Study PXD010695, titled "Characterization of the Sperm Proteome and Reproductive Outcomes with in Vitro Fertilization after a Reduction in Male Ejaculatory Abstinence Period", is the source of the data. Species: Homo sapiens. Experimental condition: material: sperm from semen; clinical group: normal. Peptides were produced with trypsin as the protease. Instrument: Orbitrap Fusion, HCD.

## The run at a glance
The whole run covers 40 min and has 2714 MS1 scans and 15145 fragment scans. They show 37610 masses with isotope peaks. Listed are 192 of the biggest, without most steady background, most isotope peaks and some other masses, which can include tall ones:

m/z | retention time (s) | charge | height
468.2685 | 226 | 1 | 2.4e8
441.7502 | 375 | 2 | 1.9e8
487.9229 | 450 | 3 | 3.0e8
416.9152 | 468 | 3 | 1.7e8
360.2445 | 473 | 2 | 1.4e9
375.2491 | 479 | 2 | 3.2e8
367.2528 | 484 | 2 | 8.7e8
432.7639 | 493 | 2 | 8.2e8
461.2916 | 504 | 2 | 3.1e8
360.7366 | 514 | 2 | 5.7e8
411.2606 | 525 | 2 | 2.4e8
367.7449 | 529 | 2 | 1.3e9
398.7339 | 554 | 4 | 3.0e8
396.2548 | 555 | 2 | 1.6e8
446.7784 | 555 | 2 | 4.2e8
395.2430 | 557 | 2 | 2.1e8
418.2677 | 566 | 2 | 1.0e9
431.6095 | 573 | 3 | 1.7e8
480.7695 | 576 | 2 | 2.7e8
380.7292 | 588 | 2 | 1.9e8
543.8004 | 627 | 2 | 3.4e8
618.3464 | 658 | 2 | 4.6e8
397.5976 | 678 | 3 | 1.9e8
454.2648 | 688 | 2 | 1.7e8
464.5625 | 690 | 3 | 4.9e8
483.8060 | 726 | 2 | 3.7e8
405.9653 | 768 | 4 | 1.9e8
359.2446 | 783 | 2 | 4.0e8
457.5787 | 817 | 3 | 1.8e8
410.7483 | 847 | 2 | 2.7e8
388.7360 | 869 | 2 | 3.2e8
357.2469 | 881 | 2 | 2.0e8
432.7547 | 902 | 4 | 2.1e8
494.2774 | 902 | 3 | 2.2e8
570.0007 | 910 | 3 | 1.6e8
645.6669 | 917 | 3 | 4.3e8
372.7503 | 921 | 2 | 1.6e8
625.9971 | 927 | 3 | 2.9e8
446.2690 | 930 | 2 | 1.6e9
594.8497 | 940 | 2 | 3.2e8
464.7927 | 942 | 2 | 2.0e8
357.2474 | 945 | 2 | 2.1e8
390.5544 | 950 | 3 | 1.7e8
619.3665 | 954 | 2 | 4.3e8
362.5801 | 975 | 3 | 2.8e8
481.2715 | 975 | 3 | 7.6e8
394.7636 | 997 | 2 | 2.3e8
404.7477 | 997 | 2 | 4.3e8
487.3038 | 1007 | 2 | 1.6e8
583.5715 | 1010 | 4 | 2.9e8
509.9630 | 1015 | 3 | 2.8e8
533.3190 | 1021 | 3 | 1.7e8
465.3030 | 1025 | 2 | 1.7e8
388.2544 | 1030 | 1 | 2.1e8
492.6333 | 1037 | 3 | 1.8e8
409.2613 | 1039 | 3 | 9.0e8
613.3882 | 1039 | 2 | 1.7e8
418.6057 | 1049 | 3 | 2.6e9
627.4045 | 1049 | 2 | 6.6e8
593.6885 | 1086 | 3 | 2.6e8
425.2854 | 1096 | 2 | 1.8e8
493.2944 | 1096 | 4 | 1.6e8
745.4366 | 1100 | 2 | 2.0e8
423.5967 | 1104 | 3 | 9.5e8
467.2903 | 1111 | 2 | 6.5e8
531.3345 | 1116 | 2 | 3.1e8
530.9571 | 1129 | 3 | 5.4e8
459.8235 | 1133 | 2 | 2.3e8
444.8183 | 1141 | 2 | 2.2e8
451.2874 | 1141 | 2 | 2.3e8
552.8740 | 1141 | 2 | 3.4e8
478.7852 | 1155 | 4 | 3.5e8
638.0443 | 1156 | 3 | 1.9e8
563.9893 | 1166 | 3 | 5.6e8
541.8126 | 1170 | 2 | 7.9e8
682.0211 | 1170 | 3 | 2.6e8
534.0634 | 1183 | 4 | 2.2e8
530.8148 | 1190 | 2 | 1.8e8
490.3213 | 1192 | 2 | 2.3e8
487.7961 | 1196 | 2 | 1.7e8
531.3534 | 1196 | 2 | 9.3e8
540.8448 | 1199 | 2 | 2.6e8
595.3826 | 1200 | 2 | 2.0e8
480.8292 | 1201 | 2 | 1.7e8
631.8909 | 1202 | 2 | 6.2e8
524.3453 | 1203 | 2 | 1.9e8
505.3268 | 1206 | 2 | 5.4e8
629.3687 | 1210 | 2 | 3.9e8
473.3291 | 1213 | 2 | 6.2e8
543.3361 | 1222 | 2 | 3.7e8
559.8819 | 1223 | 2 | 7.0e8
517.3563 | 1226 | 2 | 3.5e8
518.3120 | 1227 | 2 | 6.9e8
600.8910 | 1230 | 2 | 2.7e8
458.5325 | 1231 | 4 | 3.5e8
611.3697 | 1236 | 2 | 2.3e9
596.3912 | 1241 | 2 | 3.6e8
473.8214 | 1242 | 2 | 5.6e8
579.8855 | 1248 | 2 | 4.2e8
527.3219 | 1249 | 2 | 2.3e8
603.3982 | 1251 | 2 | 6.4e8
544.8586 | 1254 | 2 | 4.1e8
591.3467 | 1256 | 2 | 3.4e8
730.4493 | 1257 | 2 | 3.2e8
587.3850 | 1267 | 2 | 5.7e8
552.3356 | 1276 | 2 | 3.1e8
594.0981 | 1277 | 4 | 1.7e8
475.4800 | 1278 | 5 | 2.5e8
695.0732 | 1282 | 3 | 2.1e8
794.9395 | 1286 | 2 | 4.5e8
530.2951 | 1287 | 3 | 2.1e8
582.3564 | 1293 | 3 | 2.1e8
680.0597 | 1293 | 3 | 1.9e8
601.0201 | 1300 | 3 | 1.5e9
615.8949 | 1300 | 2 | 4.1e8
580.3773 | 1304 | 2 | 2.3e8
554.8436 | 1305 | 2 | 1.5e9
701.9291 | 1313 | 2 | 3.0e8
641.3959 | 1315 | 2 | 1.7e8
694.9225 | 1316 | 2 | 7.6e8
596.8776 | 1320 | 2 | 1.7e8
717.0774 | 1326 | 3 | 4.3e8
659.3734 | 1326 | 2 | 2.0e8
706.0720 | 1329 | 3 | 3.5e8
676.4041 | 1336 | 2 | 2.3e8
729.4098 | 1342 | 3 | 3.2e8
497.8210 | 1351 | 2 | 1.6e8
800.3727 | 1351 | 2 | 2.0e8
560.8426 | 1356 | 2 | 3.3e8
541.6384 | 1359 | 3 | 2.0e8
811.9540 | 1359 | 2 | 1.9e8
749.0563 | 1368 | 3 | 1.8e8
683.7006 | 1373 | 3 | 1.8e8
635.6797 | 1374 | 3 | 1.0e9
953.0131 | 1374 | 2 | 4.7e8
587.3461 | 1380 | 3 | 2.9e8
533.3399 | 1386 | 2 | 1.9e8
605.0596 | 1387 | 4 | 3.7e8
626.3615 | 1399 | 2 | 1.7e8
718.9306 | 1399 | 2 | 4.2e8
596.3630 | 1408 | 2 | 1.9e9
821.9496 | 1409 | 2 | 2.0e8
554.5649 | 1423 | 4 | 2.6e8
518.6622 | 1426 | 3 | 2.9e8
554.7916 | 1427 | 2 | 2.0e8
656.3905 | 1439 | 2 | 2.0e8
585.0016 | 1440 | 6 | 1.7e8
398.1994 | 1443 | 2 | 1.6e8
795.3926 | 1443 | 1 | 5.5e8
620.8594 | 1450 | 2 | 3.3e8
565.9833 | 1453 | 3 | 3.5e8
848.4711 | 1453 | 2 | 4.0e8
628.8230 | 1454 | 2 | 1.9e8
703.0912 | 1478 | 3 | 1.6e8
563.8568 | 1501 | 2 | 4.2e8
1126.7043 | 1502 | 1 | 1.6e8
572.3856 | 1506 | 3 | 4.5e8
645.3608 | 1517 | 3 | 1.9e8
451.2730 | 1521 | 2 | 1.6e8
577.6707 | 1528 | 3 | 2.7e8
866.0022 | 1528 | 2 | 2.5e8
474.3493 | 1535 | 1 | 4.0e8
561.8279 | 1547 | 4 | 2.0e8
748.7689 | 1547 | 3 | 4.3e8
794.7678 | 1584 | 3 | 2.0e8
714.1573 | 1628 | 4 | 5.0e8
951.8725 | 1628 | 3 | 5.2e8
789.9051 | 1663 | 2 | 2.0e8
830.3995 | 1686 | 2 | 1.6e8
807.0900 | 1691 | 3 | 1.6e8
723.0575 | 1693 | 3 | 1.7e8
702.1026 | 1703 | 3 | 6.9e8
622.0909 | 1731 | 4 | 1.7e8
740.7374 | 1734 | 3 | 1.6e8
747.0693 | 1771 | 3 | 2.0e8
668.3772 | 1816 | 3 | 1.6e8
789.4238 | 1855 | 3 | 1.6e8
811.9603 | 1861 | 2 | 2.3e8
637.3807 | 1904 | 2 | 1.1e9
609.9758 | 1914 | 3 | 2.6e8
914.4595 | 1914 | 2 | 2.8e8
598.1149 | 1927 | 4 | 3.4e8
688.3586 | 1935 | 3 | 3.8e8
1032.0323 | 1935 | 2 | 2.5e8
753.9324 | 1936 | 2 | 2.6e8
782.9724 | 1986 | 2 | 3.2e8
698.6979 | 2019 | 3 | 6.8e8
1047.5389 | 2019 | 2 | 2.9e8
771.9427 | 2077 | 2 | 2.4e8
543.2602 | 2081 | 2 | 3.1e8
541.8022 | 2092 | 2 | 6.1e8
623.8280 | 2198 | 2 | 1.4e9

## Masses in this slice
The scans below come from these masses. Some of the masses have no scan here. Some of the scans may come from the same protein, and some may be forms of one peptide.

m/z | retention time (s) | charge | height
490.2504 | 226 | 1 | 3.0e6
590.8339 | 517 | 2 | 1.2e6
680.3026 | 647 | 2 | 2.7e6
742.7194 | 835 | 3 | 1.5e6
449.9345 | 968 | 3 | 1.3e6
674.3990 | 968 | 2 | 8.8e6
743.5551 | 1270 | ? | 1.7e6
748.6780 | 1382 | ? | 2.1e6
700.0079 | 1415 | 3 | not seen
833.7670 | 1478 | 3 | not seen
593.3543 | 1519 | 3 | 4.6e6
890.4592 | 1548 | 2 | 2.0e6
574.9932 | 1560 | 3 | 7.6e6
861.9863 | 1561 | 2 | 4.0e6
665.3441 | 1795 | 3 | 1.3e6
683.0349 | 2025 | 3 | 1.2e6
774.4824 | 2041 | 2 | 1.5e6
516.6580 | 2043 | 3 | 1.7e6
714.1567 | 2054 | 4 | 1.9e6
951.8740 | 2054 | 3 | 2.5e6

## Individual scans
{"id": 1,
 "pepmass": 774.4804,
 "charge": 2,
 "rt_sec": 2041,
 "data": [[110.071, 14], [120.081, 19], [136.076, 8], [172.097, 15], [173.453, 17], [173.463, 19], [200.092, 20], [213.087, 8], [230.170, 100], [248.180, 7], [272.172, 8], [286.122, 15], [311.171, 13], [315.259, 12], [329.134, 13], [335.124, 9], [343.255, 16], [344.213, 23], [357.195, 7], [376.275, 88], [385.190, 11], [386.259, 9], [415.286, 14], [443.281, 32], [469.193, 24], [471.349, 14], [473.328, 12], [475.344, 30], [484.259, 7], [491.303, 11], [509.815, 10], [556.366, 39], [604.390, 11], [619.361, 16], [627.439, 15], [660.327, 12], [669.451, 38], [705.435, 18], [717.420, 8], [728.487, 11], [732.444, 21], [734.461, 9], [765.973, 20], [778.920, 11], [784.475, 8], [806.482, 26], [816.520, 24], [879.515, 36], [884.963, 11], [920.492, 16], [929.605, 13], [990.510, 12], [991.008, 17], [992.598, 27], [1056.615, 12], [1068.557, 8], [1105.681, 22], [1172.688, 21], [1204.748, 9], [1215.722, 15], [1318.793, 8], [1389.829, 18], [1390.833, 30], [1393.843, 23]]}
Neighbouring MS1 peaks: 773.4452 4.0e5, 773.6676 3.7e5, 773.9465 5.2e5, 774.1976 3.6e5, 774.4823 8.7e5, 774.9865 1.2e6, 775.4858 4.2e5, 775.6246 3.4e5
Peptide call: [TMT6plex]-NVLLFLQDK[TMT6plex]
Match confidence: confident, 99%
Alternative assignments: n/a
Marked peaks: 120.081 = imm F; 230.170 = intact tag; 344.213 = b1; 376.275 = y1; 415.286 = a2; 443.281 = b2; 491.303 = y2; 556.366 = b3; 619.361 = y3; 669.451 = b4; 732.444 = y4; 765.973 = precursor-17^2; 816.520 = b5; 879.515 = y5; 929.605 = b6; 992.598 = y6; 1105.681 = y7; 1172.688 = b8; 1204.748 = y8

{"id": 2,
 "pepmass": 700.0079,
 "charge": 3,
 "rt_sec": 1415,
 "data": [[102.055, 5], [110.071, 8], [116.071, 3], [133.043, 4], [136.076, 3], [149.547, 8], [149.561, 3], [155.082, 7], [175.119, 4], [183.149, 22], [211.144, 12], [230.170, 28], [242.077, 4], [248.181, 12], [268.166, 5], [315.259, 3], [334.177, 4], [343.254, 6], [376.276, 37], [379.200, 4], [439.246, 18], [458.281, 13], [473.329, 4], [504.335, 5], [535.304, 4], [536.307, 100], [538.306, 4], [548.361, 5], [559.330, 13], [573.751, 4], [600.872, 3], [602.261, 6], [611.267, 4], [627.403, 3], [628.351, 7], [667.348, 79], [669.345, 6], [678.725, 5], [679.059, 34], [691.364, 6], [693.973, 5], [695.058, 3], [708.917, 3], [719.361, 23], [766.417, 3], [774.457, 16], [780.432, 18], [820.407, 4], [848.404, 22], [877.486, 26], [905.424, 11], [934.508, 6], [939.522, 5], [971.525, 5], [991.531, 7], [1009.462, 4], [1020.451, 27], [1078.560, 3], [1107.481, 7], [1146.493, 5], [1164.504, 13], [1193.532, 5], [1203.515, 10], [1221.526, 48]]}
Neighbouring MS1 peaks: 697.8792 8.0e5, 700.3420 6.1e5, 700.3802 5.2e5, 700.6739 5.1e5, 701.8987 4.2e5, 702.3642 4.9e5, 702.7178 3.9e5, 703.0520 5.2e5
Peptide call: not identified

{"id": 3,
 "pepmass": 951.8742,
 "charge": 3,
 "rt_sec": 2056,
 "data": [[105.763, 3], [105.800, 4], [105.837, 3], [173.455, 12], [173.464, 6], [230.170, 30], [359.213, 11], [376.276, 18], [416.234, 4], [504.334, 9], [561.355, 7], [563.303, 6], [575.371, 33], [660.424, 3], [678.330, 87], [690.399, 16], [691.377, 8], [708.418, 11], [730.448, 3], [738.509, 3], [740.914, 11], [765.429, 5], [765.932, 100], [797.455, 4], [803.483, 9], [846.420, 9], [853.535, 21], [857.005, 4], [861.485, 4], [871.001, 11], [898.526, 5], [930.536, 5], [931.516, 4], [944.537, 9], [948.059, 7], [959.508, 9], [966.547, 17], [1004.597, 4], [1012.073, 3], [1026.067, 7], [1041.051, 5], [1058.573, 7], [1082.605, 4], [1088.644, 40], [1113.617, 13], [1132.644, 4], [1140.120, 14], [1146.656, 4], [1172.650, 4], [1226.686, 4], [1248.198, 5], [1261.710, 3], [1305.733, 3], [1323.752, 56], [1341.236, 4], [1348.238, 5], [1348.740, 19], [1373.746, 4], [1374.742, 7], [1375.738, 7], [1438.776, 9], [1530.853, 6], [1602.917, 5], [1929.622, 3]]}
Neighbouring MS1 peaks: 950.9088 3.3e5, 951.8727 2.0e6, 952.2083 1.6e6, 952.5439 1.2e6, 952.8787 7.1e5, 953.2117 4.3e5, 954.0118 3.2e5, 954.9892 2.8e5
Peptide call: [TMT6plex]-EGFDPAIVK[TMT6plex]DPLFYLDAQK[TMT6plex]
Match confidence: confident, 99%
Alternative assignments: n/a
Marked peaks: 230.170 = intact tag; 359.213 = b1; 376.276 = y1; 416.234 = b2; 504.334 = y2; 563.303 = b3; 575.371 = y3; 678.330 = b4; 690.399 = y4; 708.418 = b9^2; 738.509 = internal PAIVK[TMT6plex]; 765.932 = b10^2; 803.483 = y5; 846.420 = b6; 853.535 = internal PAIVK[TMT6plex]D; 871.001 = b12^2; 898.526 = y11^2; 944.537 = b13^2; 948.059 = y12^2; 959.508 = b7; 966.547 = y6; 1004.597 = y13^2; 1026.067 = b14^2; 1058.573 = b8; 1082.605 = b15^2; 1088.644 = y15^2; 1113.617 = y7; 1140.120 = b16^2; 1248.198 = y18^2; 1305.733 = y9-18; 1323.752 = y9; 1438.776 = y10; 1530.853 = b10

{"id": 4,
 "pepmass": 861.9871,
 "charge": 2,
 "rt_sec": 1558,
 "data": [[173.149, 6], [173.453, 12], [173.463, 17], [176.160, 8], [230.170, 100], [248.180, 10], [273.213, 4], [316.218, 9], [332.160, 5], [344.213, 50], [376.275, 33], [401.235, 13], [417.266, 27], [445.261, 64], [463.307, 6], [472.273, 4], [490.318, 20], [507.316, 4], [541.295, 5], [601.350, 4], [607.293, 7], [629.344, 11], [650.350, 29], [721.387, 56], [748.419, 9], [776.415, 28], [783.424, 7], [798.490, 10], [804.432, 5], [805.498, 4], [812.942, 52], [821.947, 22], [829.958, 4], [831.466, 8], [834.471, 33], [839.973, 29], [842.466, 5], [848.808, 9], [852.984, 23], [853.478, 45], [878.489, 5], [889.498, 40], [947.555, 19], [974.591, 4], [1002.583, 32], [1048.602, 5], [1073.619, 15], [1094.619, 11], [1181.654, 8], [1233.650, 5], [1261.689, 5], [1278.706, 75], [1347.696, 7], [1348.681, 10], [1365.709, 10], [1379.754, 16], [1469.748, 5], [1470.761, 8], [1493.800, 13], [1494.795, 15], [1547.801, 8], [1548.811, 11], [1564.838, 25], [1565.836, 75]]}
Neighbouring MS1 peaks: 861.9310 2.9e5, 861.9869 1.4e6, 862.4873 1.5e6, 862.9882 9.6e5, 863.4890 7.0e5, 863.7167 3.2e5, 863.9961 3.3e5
Peptide call: [TMT6plex]-NTPSFLIAC[Carbamidomethyl]NK[TMT6plex]
Match confidence: confident, 99%
Alternative assignments: n/a
Marked peaks: 230.170 = intact tag; 316.218 = a1; 332.160 = internal PSF; 344.213 = b1; 376.275 = y1; 417.266 = a2; 445.261 = b2; 490.318 = y2; 601.350 = a4; 629.344 = b4; 650.350 = y3; 721.387 = y4; 748.419 = a5; 776.415 = b5; 834.471 = y5; 852.984 = precursor-18^2; 853.478 = precursor-17^2; 889.498 = b6; 947.555 = y6; 974.591 = a7; 1002.583 = b7; 1073.619 = b8; 1094.619 = y7; 1181.654 = y8; 1233.650 = b9; 1261.689 = y9-17; 1278.706 = y9; 1347.696 = b10; 1379.754 = y10

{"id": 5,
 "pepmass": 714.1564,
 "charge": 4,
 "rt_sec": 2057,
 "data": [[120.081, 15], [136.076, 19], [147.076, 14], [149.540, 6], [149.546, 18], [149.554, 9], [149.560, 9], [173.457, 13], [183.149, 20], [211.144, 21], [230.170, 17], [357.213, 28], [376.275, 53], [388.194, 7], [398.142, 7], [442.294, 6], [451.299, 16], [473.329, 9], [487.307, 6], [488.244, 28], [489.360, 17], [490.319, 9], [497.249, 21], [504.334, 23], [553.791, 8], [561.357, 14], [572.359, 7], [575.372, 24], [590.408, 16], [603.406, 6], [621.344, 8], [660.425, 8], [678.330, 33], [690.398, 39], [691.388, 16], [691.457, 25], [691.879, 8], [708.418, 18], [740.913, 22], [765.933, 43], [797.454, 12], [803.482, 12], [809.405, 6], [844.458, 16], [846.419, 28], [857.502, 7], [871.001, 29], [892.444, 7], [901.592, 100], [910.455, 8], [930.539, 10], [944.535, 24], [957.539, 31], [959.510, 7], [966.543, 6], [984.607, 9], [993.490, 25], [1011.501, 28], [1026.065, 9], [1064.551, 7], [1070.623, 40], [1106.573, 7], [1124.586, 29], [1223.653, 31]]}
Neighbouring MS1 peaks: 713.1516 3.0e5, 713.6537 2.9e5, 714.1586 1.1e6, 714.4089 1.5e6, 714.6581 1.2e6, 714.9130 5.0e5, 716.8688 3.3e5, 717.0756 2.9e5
Same neutral mass as scan 3, at another charge and at about the same time. Recurring here: scan 3's b13^2, b14^2, y1, y2, y3, y4, y5 and y6.
Peptide call: [TMT6plex]-EGFDPAIVK[TMT6plex]DPLFYLDAQK[TMT6plex]
Match confidence: confident, 99%
Alternative assignments: n/a
Marked peaks: 120.081 = imm F; 136.076 = imm Y; 230.170 = intact tag; 376.275 = y1; 487.307 = y2-17; 504.334 = y2; 572.359 = internal VK[TMT6plex]D; 575.372 = y3; 678.330 = b4; 690.398 = y4; 708.418 = b9^2; 765.933 = b10^2; 803.482 = y5; 846.419 = b6; 871.001 = b12^2; 944.535 = b13^2; 959.510 = b7; 966.543 = y6; 1026.065 = b14^2

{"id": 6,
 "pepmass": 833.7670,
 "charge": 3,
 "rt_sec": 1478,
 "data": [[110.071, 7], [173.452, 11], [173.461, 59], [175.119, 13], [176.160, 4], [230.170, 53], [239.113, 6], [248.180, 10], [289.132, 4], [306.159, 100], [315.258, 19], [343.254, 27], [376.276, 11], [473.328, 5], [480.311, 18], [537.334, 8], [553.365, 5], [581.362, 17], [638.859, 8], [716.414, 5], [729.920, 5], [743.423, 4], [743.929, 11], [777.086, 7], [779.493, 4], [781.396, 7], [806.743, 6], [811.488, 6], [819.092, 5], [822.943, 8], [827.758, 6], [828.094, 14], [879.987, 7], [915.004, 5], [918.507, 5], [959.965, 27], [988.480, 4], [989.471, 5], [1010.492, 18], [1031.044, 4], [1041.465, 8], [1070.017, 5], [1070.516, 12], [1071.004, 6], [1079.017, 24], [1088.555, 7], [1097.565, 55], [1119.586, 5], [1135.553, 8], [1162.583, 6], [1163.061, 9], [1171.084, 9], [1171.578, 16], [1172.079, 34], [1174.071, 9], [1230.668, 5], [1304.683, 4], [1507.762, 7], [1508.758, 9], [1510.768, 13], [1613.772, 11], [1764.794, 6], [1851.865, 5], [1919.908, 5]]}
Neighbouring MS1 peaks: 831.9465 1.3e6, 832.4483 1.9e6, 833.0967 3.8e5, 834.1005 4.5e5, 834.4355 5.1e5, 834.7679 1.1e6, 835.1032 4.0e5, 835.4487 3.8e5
Peptide call: [TMT6plex]-IHTPMEYK[TMT6plex]GELASYDMR
Match confidence: confident, 99%
Alternative assignments: n/a
Marked peaks: 110.071 = imm H; 175.119 = y1; 230.170 = intact tag; 239.113 = internal HT; 289.132 = y2-17; 306.159 = y2; 315.258 = a1; 343.254 = b1; 480.311 = b2; 553.365 = a3; 581.362 = b3; 781.396 = y11^2; 822.943 = b10^2; 827.758 = precursor-18^3; 828.094 = precursor-17^3; 915.004 = b12^2; 959.965 = y14^2; 1010.492 = y15^2; 1031.044 = b14-18^2; 1041.465 = y9; 1070.017 = y16-18^2; 1079.017 = y16^2; 1088.555 = b15-18^2; 1097.565 = b15^2

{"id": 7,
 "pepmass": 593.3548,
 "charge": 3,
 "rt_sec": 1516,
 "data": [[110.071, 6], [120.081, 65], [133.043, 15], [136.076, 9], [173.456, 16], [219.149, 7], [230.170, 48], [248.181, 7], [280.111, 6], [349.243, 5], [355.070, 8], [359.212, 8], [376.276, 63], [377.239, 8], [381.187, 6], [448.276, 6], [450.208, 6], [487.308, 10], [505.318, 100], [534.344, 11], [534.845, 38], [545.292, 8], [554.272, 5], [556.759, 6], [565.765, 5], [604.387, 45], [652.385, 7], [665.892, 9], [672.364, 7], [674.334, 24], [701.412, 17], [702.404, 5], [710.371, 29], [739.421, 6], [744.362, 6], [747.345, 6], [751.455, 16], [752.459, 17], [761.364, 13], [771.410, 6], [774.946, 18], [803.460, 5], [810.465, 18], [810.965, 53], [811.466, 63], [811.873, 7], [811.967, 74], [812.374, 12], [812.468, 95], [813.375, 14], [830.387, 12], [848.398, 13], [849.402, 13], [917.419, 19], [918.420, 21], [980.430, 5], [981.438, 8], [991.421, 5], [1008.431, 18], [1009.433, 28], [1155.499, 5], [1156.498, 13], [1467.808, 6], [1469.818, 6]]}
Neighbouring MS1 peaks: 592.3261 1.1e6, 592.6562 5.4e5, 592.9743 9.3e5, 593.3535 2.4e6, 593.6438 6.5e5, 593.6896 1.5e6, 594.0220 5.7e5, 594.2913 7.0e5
Peptide call: [TMT6plex]-FAFDYATK[TMT6plex]K[TMT6plex]
Match confidence: probable, 95%
Alternative assignments: n/a
Marked peaks: 120.081 = imm F; 136.076 = imm Y; 230.170 = intact tag; 349.243 = a1; 376.276 = y1; 377.239 = b1; 448.276 = b2; 534.845 = y5^2; 665.892 = y7^2; 701.412 = y8^2; 710.371 = b4

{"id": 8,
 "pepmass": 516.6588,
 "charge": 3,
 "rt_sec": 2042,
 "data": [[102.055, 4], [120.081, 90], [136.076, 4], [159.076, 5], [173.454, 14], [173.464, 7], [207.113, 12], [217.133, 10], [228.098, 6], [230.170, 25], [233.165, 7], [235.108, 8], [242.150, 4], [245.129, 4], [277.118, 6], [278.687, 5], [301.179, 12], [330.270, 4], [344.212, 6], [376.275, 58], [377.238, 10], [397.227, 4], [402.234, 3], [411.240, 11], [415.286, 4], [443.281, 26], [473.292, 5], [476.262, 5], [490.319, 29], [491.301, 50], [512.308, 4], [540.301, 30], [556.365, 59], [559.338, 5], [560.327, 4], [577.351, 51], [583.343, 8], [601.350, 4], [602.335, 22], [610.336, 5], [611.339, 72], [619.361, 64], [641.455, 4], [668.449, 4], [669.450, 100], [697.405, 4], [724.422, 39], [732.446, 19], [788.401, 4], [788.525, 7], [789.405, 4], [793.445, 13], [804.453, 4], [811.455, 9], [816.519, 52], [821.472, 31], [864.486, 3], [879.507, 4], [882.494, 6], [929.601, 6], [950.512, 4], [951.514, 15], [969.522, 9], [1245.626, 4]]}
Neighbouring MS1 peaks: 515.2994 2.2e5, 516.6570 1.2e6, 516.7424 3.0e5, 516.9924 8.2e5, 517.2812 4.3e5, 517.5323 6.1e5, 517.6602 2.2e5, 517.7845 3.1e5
Same neutral mass as scan 1, in a different charge state and at about the same time. Shared peaks include scan 1's b4, b5, b6, y1, y2, y3, y4 and y5.
Peptide call: [TMT6plex]-NVLLFLQDK[TMT6plex]
Match confidence: confident, 99%
Alternative assignments: n/a
Marked peaks: 120.081 = imm F; 230.170 = intact tag; 242.150 = internal LQ; 301.179 = y3-18^2; 344.212 = b1; 376.275 = y1; 415.286 = a2; 443.281 = b2; 473.292 = y2-18; 491.301 = y2; 556.365 = b3; 601.350 = y3-18; 602.335 = y3-17; 619.361 = y3; 641.455 = a4; 669.450 = b4; 732.446 = y4; 788.525 = a5; 816.519 = b5; 879.507 = y5; 929.601 = b6

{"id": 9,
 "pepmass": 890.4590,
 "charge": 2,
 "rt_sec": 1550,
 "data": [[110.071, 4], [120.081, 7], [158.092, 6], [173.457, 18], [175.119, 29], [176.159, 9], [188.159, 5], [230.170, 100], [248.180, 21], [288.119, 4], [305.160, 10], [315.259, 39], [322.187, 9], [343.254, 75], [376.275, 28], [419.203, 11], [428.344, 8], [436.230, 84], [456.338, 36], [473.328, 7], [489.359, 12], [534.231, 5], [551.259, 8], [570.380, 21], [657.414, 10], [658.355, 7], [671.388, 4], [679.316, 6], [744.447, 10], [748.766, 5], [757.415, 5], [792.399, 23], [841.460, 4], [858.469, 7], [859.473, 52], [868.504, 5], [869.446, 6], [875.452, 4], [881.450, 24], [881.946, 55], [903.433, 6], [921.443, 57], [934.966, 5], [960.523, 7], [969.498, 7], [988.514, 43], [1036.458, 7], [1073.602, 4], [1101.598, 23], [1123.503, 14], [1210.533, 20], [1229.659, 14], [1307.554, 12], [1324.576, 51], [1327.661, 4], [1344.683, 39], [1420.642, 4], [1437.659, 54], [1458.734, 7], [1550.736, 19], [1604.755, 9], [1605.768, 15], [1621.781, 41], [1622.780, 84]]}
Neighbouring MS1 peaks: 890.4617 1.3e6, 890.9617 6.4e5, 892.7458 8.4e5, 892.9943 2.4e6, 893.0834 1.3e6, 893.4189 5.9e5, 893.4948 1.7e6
Peptide call: [TMT6plex]-LINSSDELQDNFR
Match confidence: confident, 99%
Alternative assignments: n/a
Marked peaks: 120.081 = imm F; 158.092 = y1-17; 175.119 = y1; 230.170 = intact tag; 305.160 = y2-17; 315.259 = a1; 322.187 = y2; 343.254 = b1; 419.203 = y3-17; 428.344 = a2; 436.230 = y3; 456.338 = b2; 534.231 = y4-17; 551.259 = y4; 570.380 = b3; 657.414 = b4; 679.316 = y5; 744.447 = b5; 792.399 = y6; 841.460 = b6-18; 859.473 = b6; 881.450 = precursor-18^2; 881.946 = precursor-17^2; 903.433 = y7-18; 921.443 = y7; 960.523 = a7; 988.514 = b7; 1073.602 = a8; 1101.598 = b8; 1123.503 = y9; 1210.533 = y10; 1229.659 = b9; 1307.554 = y11-17; 1324.576 = y11; 1327.661 = b10-17; 1344.683 = b10; 1420.642 = y12-17; 1437.659 = y12; 1458.734 = b11

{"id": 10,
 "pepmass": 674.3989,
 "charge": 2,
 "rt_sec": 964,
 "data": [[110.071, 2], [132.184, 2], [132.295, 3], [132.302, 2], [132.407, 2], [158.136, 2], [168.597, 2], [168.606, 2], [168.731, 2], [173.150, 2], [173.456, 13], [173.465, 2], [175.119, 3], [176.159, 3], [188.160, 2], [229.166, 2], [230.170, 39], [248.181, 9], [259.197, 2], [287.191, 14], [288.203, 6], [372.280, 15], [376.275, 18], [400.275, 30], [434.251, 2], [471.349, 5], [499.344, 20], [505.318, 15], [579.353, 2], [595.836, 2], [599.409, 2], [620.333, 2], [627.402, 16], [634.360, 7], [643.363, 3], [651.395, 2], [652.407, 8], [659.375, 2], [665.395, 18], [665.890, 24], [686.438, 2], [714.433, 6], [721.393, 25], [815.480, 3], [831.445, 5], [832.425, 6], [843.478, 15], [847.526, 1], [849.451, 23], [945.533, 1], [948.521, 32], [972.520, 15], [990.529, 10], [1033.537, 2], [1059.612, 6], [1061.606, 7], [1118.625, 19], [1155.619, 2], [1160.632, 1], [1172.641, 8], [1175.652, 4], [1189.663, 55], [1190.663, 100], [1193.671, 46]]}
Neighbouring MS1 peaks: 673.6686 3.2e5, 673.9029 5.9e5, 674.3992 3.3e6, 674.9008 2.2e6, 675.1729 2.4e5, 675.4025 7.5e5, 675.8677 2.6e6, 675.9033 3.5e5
Peptide call: [TMT6plex]-GIVQSEEK[TMT6plex]
Match confidence: confident, 99%
Alternative assignments: n/a
Marked peaks: 230.170 = intact tag; 259.197 = a1; 287.191 = b1; 372.280 = a2; 376.275 = y1; 400.275 = b2; 471.349 = a3; 499.344 = b3; 505.318 = y2; 599.409 = a4; 627.402 = b4; 634.360 = y3; 665.395 = precursor-18^2; 665.890 = precursor-17^2; 686.438 = a5; 714.433 = b5; 721.393 = y4; 815.480 = a6; 831.445 = y5-18; 832.425 = y5-17; 843.478 = b6; 849.451 = y5; 948.521 = y6; 972.520 = b7; 1061.606 = y7

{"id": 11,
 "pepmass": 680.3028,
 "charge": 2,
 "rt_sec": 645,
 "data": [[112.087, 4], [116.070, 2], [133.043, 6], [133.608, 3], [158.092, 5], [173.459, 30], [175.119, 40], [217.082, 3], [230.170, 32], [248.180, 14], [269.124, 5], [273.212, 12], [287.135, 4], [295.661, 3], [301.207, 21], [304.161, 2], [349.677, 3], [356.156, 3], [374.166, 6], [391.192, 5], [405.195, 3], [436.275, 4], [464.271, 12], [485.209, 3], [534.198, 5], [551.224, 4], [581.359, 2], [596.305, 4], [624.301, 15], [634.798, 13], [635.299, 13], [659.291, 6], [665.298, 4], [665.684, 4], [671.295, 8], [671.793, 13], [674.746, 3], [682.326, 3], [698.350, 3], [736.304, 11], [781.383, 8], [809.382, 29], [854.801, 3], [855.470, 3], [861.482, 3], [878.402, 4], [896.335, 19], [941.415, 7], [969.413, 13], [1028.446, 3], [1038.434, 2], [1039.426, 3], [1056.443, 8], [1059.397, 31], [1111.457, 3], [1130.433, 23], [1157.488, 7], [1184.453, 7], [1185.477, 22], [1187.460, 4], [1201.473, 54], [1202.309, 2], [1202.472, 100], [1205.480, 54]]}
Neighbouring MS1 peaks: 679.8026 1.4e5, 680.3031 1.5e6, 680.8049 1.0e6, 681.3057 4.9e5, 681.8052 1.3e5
Peptide call: [TMT6plex]-AYC[Carbamidomethyl]GQC[Carbamidomethyl]SER
Match confidence: confident, 99%
Alternative assignments: n/a
Marked peaks: 112.087 = imm R-17; 133.043 = imm C(cam); 158.092 = y1-17; 175.119 = y1; 217.082 = internal SE; 230.170 = intact tag; 273.212 = a1; 287.135 = y2-17; 301.207 = b1; 304.161 = y2; 374.166 = y3-17; 391.192 = y3; 436.275 = a2; 464.271 = b2; 534.198 = y4-17; 551.224 = y4; 596.305 = a3; 624.301 = b3; 671.295 = precursor-18^2; 671.793 = precursor-17^2; 736.304 = y6; 781.383 = a5; 809.382 = b5; 896.335 = y7; 941.415 = a6; 969.413 = b6; 1028.446 = a7; 1038.434 = b7-18; 1039.426 = b7-17; 1056.443 = b7; 1059.397 = y8; 1157.488 = a8; 1185.477 = b8

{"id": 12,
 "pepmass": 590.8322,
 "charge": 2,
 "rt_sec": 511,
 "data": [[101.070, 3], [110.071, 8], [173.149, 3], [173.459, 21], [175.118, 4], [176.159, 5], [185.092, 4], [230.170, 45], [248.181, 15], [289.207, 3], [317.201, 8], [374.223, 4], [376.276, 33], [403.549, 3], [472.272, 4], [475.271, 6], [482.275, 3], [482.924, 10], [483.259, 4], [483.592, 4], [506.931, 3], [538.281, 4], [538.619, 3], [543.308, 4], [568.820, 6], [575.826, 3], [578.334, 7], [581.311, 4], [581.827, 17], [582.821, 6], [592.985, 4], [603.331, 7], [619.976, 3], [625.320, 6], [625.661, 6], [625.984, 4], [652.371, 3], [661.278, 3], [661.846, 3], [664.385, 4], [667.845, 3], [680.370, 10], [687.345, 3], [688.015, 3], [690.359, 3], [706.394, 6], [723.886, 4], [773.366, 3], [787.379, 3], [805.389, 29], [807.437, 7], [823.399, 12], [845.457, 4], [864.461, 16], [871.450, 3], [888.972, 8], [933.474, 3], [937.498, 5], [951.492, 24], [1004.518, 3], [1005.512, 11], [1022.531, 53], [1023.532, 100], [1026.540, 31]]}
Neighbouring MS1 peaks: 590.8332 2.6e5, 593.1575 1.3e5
Peptide call: [TMT6plex]-SGTQSDK[TMT6plex]
Match confidence: confident, 99%
Alternative assignments: n/a
Marked peaks: 101.070 = imm Q; 230.170 = intact tag; 289.207 = a1; 317.201 = b1; 374.223 = b2; 376.276 = y1; 475.271 = b3; 578.334 = y3; 581.827 = precursor-18^2; 603.331 = b4; 690.359 = b5; 706.394 = y4; 787.379 = b6-18; 805.389 = b6; 807.437 = y5; 864.461 = y6

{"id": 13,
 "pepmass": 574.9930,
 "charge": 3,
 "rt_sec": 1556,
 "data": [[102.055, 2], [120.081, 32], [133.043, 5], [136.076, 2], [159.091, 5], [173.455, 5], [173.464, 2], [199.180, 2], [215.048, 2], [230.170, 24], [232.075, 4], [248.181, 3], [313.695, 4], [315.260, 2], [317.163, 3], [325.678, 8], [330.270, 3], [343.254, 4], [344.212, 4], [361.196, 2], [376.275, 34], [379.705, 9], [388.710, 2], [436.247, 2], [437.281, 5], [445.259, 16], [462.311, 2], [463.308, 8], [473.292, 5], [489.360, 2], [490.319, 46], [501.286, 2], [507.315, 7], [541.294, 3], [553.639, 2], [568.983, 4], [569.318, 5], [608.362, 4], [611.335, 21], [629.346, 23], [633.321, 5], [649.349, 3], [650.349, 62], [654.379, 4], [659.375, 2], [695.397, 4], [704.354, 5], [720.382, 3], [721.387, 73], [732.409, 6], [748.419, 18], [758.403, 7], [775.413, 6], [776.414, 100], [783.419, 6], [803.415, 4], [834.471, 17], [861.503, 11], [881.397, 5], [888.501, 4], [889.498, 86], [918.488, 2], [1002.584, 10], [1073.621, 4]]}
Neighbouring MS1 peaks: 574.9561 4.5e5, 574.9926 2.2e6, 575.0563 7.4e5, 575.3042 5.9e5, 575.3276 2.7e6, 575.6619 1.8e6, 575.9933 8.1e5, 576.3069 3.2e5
The same neutral mass as scan 4, in a different charge state and at about the same time. Shared peaks include that scan's b6, b7, b8, y1, y2, y3, y4 and y5.
Peptide call: [TMT6plex]-NTPSFLIAC[Carbamidomethyl]NK[TMT6plex]
Match confidence: confident, 99%
Alternative assignments: n/a
Marked peaks: 120.081 = imm F; 133.043 = imm C(cam); 230.170 = intact tag; 232.075 = internal AC[Carbamidomethyl]; 317.163 = y3-17^2; 325.678 = y3^2; 344.212 = b1; 361.196 = y4^2; 376.275 = y1; 445.259 = b2; 473.292 = y2-17; 490.319 = y2; 568.983 = precursor-18^3; 569.318 = precursor-17^3; 611.335 = b4-18; 629.346 = b4; 633.321 = y3-17; 650.349 = y3; 704.354 = y4-17; 721.387 = y4; 748.419 = a5; 758.403 = b5-18; 776.414 = b5; 834.471 = y5; 861.503 = a6; 889.498 = b6; 1002.584 = b7; 1073.621 = b8

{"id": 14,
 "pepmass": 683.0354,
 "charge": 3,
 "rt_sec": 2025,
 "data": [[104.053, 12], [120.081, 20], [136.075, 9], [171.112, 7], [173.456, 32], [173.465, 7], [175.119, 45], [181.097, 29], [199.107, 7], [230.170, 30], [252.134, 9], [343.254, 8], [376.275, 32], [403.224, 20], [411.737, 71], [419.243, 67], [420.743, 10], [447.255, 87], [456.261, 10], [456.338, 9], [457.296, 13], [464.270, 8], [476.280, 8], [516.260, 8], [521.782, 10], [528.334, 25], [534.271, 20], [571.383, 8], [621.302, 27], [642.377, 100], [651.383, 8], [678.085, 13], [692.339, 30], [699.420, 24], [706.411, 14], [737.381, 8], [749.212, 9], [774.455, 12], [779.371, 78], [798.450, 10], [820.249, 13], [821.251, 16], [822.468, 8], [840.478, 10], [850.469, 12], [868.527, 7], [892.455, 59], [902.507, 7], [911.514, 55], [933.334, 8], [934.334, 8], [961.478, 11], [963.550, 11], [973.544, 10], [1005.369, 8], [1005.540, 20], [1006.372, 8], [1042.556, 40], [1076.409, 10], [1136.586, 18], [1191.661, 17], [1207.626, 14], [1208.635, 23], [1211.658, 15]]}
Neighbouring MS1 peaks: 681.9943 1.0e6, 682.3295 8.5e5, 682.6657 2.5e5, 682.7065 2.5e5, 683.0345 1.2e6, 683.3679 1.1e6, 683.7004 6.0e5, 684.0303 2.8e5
Peptide call: [TMT6plex]-NIANPTAMLLSASN[Deamidated]MLR
Match confidence: confident, 98%
Alternative assignments: n/a
Marked peaks: 104.053 = imm M; 171.112 = internal PT-28; 175.119 = y1; 181.097 = internal PT-18; 199.107 = internal PT; 230.170 = intact tag; 419.243 = y3; 457.296 = b2; 516.260 = y4-18; 528.334 = b3; 534.271 = y4; 621.302 = y5; 642.377 = b4; 692.339 = y6; 779.371 = y7; 822.468 = b6-18; 840.478 = b6; 892.455 = y8; 911.514 = b7; 1005.540 = y9; 1042.556 = b8; 1136.586 = y10; 1207.626 = y11

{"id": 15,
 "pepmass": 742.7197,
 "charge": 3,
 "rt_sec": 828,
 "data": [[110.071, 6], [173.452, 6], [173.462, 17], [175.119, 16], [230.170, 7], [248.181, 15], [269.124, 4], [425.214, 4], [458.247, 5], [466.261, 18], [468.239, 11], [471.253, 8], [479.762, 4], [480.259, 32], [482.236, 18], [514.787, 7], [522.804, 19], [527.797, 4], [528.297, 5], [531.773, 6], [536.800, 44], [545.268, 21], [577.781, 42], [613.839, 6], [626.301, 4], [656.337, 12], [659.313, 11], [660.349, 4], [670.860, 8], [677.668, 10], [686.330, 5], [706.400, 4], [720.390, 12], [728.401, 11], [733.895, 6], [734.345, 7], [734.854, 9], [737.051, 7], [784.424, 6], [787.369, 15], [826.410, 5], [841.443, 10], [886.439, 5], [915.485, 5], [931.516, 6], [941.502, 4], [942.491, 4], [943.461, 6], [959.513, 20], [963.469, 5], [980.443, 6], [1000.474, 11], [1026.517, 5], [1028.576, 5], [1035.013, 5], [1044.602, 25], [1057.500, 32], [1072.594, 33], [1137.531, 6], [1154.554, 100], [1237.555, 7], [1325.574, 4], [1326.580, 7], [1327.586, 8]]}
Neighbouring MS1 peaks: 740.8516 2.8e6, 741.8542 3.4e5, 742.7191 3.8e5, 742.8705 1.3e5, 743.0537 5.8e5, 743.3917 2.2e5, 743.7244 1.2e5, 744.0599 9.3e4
Peptide call: [TMT6plex]-RNPSSSTLPGGGVQNPSADR
Match confidence: confident, 99%
Alternative assignments: n/a
Marked peaks: 175.119 = y1; 230.170 = intact tag; 269.124 = internal PGGG; 471.253 = b7-18^2; 480.259 = b7^2; 527.797 = b8-18^2; 528.297 = b8-18^2 13C; 536.800 = b8^2; 545.268 = y5; 577.781 = y12^2; 613.839 = b10^2; 659.313 = y6; 670.860 = b12^2; 720.390 = b13^2; 784.424 = b14^2; 787.369 = y7; 841.443 = b15^2; 886.439 = y8; 931.516 = a7; 941.502 = b7-18; 942.491 = b7-17; 943.461 = y9; 959.513 = b7; 1000.474 = y10; 1026.517 = b19^2; 1044.602 = a8; 1057.500 = y11; 1072.594 = b8; 1137.531 = y12-17; 1154.554 = y12

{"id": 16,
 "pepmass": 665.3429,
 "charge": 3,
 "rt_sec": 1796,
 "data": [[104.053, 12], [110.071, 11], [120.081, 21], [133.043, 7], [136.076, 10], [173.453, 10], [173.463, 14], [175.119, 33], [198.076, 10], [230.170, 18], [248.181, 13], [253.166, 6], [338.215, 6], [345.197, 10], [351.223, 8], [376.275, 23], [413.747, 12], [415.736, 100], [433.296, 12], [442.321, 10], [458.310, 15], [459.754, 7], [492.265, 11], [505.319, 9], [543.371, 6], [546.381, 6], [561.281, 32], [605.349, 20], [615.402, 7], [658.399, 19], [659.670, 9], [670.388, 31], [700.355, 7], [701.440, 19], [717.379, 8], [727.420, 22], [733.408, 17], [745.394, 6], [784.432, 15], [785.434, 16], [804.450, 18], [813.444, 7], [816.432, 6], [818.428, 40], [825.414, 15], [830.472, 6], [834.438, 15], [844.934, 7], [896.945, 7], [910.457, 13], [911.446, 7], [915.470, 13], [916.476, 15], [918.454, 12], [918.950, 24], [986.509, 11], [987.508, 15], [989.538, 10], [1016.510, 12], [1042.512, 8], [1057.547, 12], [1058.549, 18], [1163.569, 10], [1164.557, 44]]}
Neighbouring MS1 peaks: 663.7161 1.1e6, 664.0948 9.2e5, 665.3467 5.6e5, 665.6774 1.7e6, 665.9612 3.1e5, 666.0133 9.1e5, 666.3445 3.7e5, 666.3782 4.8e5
Peptide call: [TMT6plex]-DFLQAMNDIRPSAMR
Match confidence: confident, 99%
Alternative assignments: n/a
Marked peaks: 104.053 = imm M; 120.081 = imm F; 175.119 = y1; 230.170 = intact tag; 345.197 = b1; 415.736 = y7^2; 492.265 = b2; 561.281 = y5; 605.349 = b3; 659.670 = precursor-17^3; 700.355 = y6-17; 717.379 = y6; 733.408 = b4; 804.450 = b5; 813.444 = y7-17; 825.414 = y14^2; 830.472 = y7; 844.934 = b13^2; 910.457 = b14^2; 918.454 = b6-17; 1042.512 = y9-17; 1164.557 = b8

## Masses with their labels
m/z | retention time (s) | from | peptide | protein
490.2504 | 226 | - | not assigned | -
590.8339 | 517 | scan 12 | [TMT6plex]-SGTQSDK[TMT6plex] | HDLBP
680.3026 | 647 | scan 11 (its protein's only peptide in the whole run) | [TMT6plex]-AYC[Carbamidomethyl]GQC[Carbamidomethyl]SER | PRKCZ (rests on one peptide)
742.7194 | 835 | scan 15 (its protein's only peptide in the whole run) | [TMT6plex]-RNPSSSTLPGGGVQNPSADR | GGA2 (rests on one peptide)
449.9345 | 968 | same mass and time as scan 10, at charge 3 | [TMT6plex]-GIVQSEEK[TMT6plex] | EXOC4
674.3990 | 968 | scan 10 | [TMT6plex]-GIVQSEEK[TMT6plex] | EXOC4
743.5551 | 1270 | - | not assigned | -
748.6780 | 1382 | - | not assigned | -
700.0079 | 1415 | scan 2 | not assigned | -
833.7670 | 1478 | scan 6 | [TMT6plex]-IHTPMEYK[TMT6plex]GELASYDMR | IDH3B
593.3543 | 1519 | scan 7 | [TMT6plex]-FAFDYATK[TMT6plex]K[TMT6plex] | IDH3B
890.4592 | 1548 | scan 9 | [TMT6plex]-LINSSDELQDNFR | MTMR12
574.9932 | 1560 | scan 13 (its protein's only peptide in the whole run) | [TMT6plex]-NTPSFLIAC[Carbamidomethyl]NK[TMT6plex] | SRPRB (rests on one peptide)
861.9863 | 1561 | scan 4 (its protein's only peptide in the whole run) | [TMT6plex]-NTPSFLIAC[Carbamidomethyl]NK[TMT6plex] | SRPRB (rests on one peptide)
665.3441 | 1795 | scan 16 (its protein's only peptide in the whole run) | [TMT6plex]-DFLQAMNDIRPSAMR | AFG2A (rests on one peptide)
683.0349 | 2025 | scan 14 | [TMT6plex]-NIANPTAMLLSASN[Deamidated]MLR | IDH3B
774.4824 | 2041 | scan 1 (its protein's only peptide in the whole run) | [TMT6plex]-NVLLFLQDK[TMT6plex] | ATP6AP1 (rests on one peptide)
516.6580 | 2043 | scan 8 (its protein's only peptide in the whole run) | [TMT6plex]-NVLLFLQDK[TMT6plex] | ATP6AP1 (rests on one peptide)
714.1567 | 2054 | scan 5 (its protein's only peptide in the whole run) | [TMT6plex]-EGFDPAIVK[TMT6plex]DPLFYLDAQK[TMT6plex] | SLC27A4 (rests on one peptide)
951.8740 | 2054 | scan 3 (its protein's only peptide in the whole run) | [TMT6plex]-EGFDPAIVK[TMT6plex]DPLFYLDAQK[TMT6plex] | SLC27A4 (rests on one peptide)

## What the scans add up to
- Scans 6, 7 and 14: 3 peptides of Isocitrate dehydrogenase [NAD] subunit beta, mitochondrial (IDH3B, O43837). These scans cover residues 115-131, 200-208 and 318-334 of its 385 residues.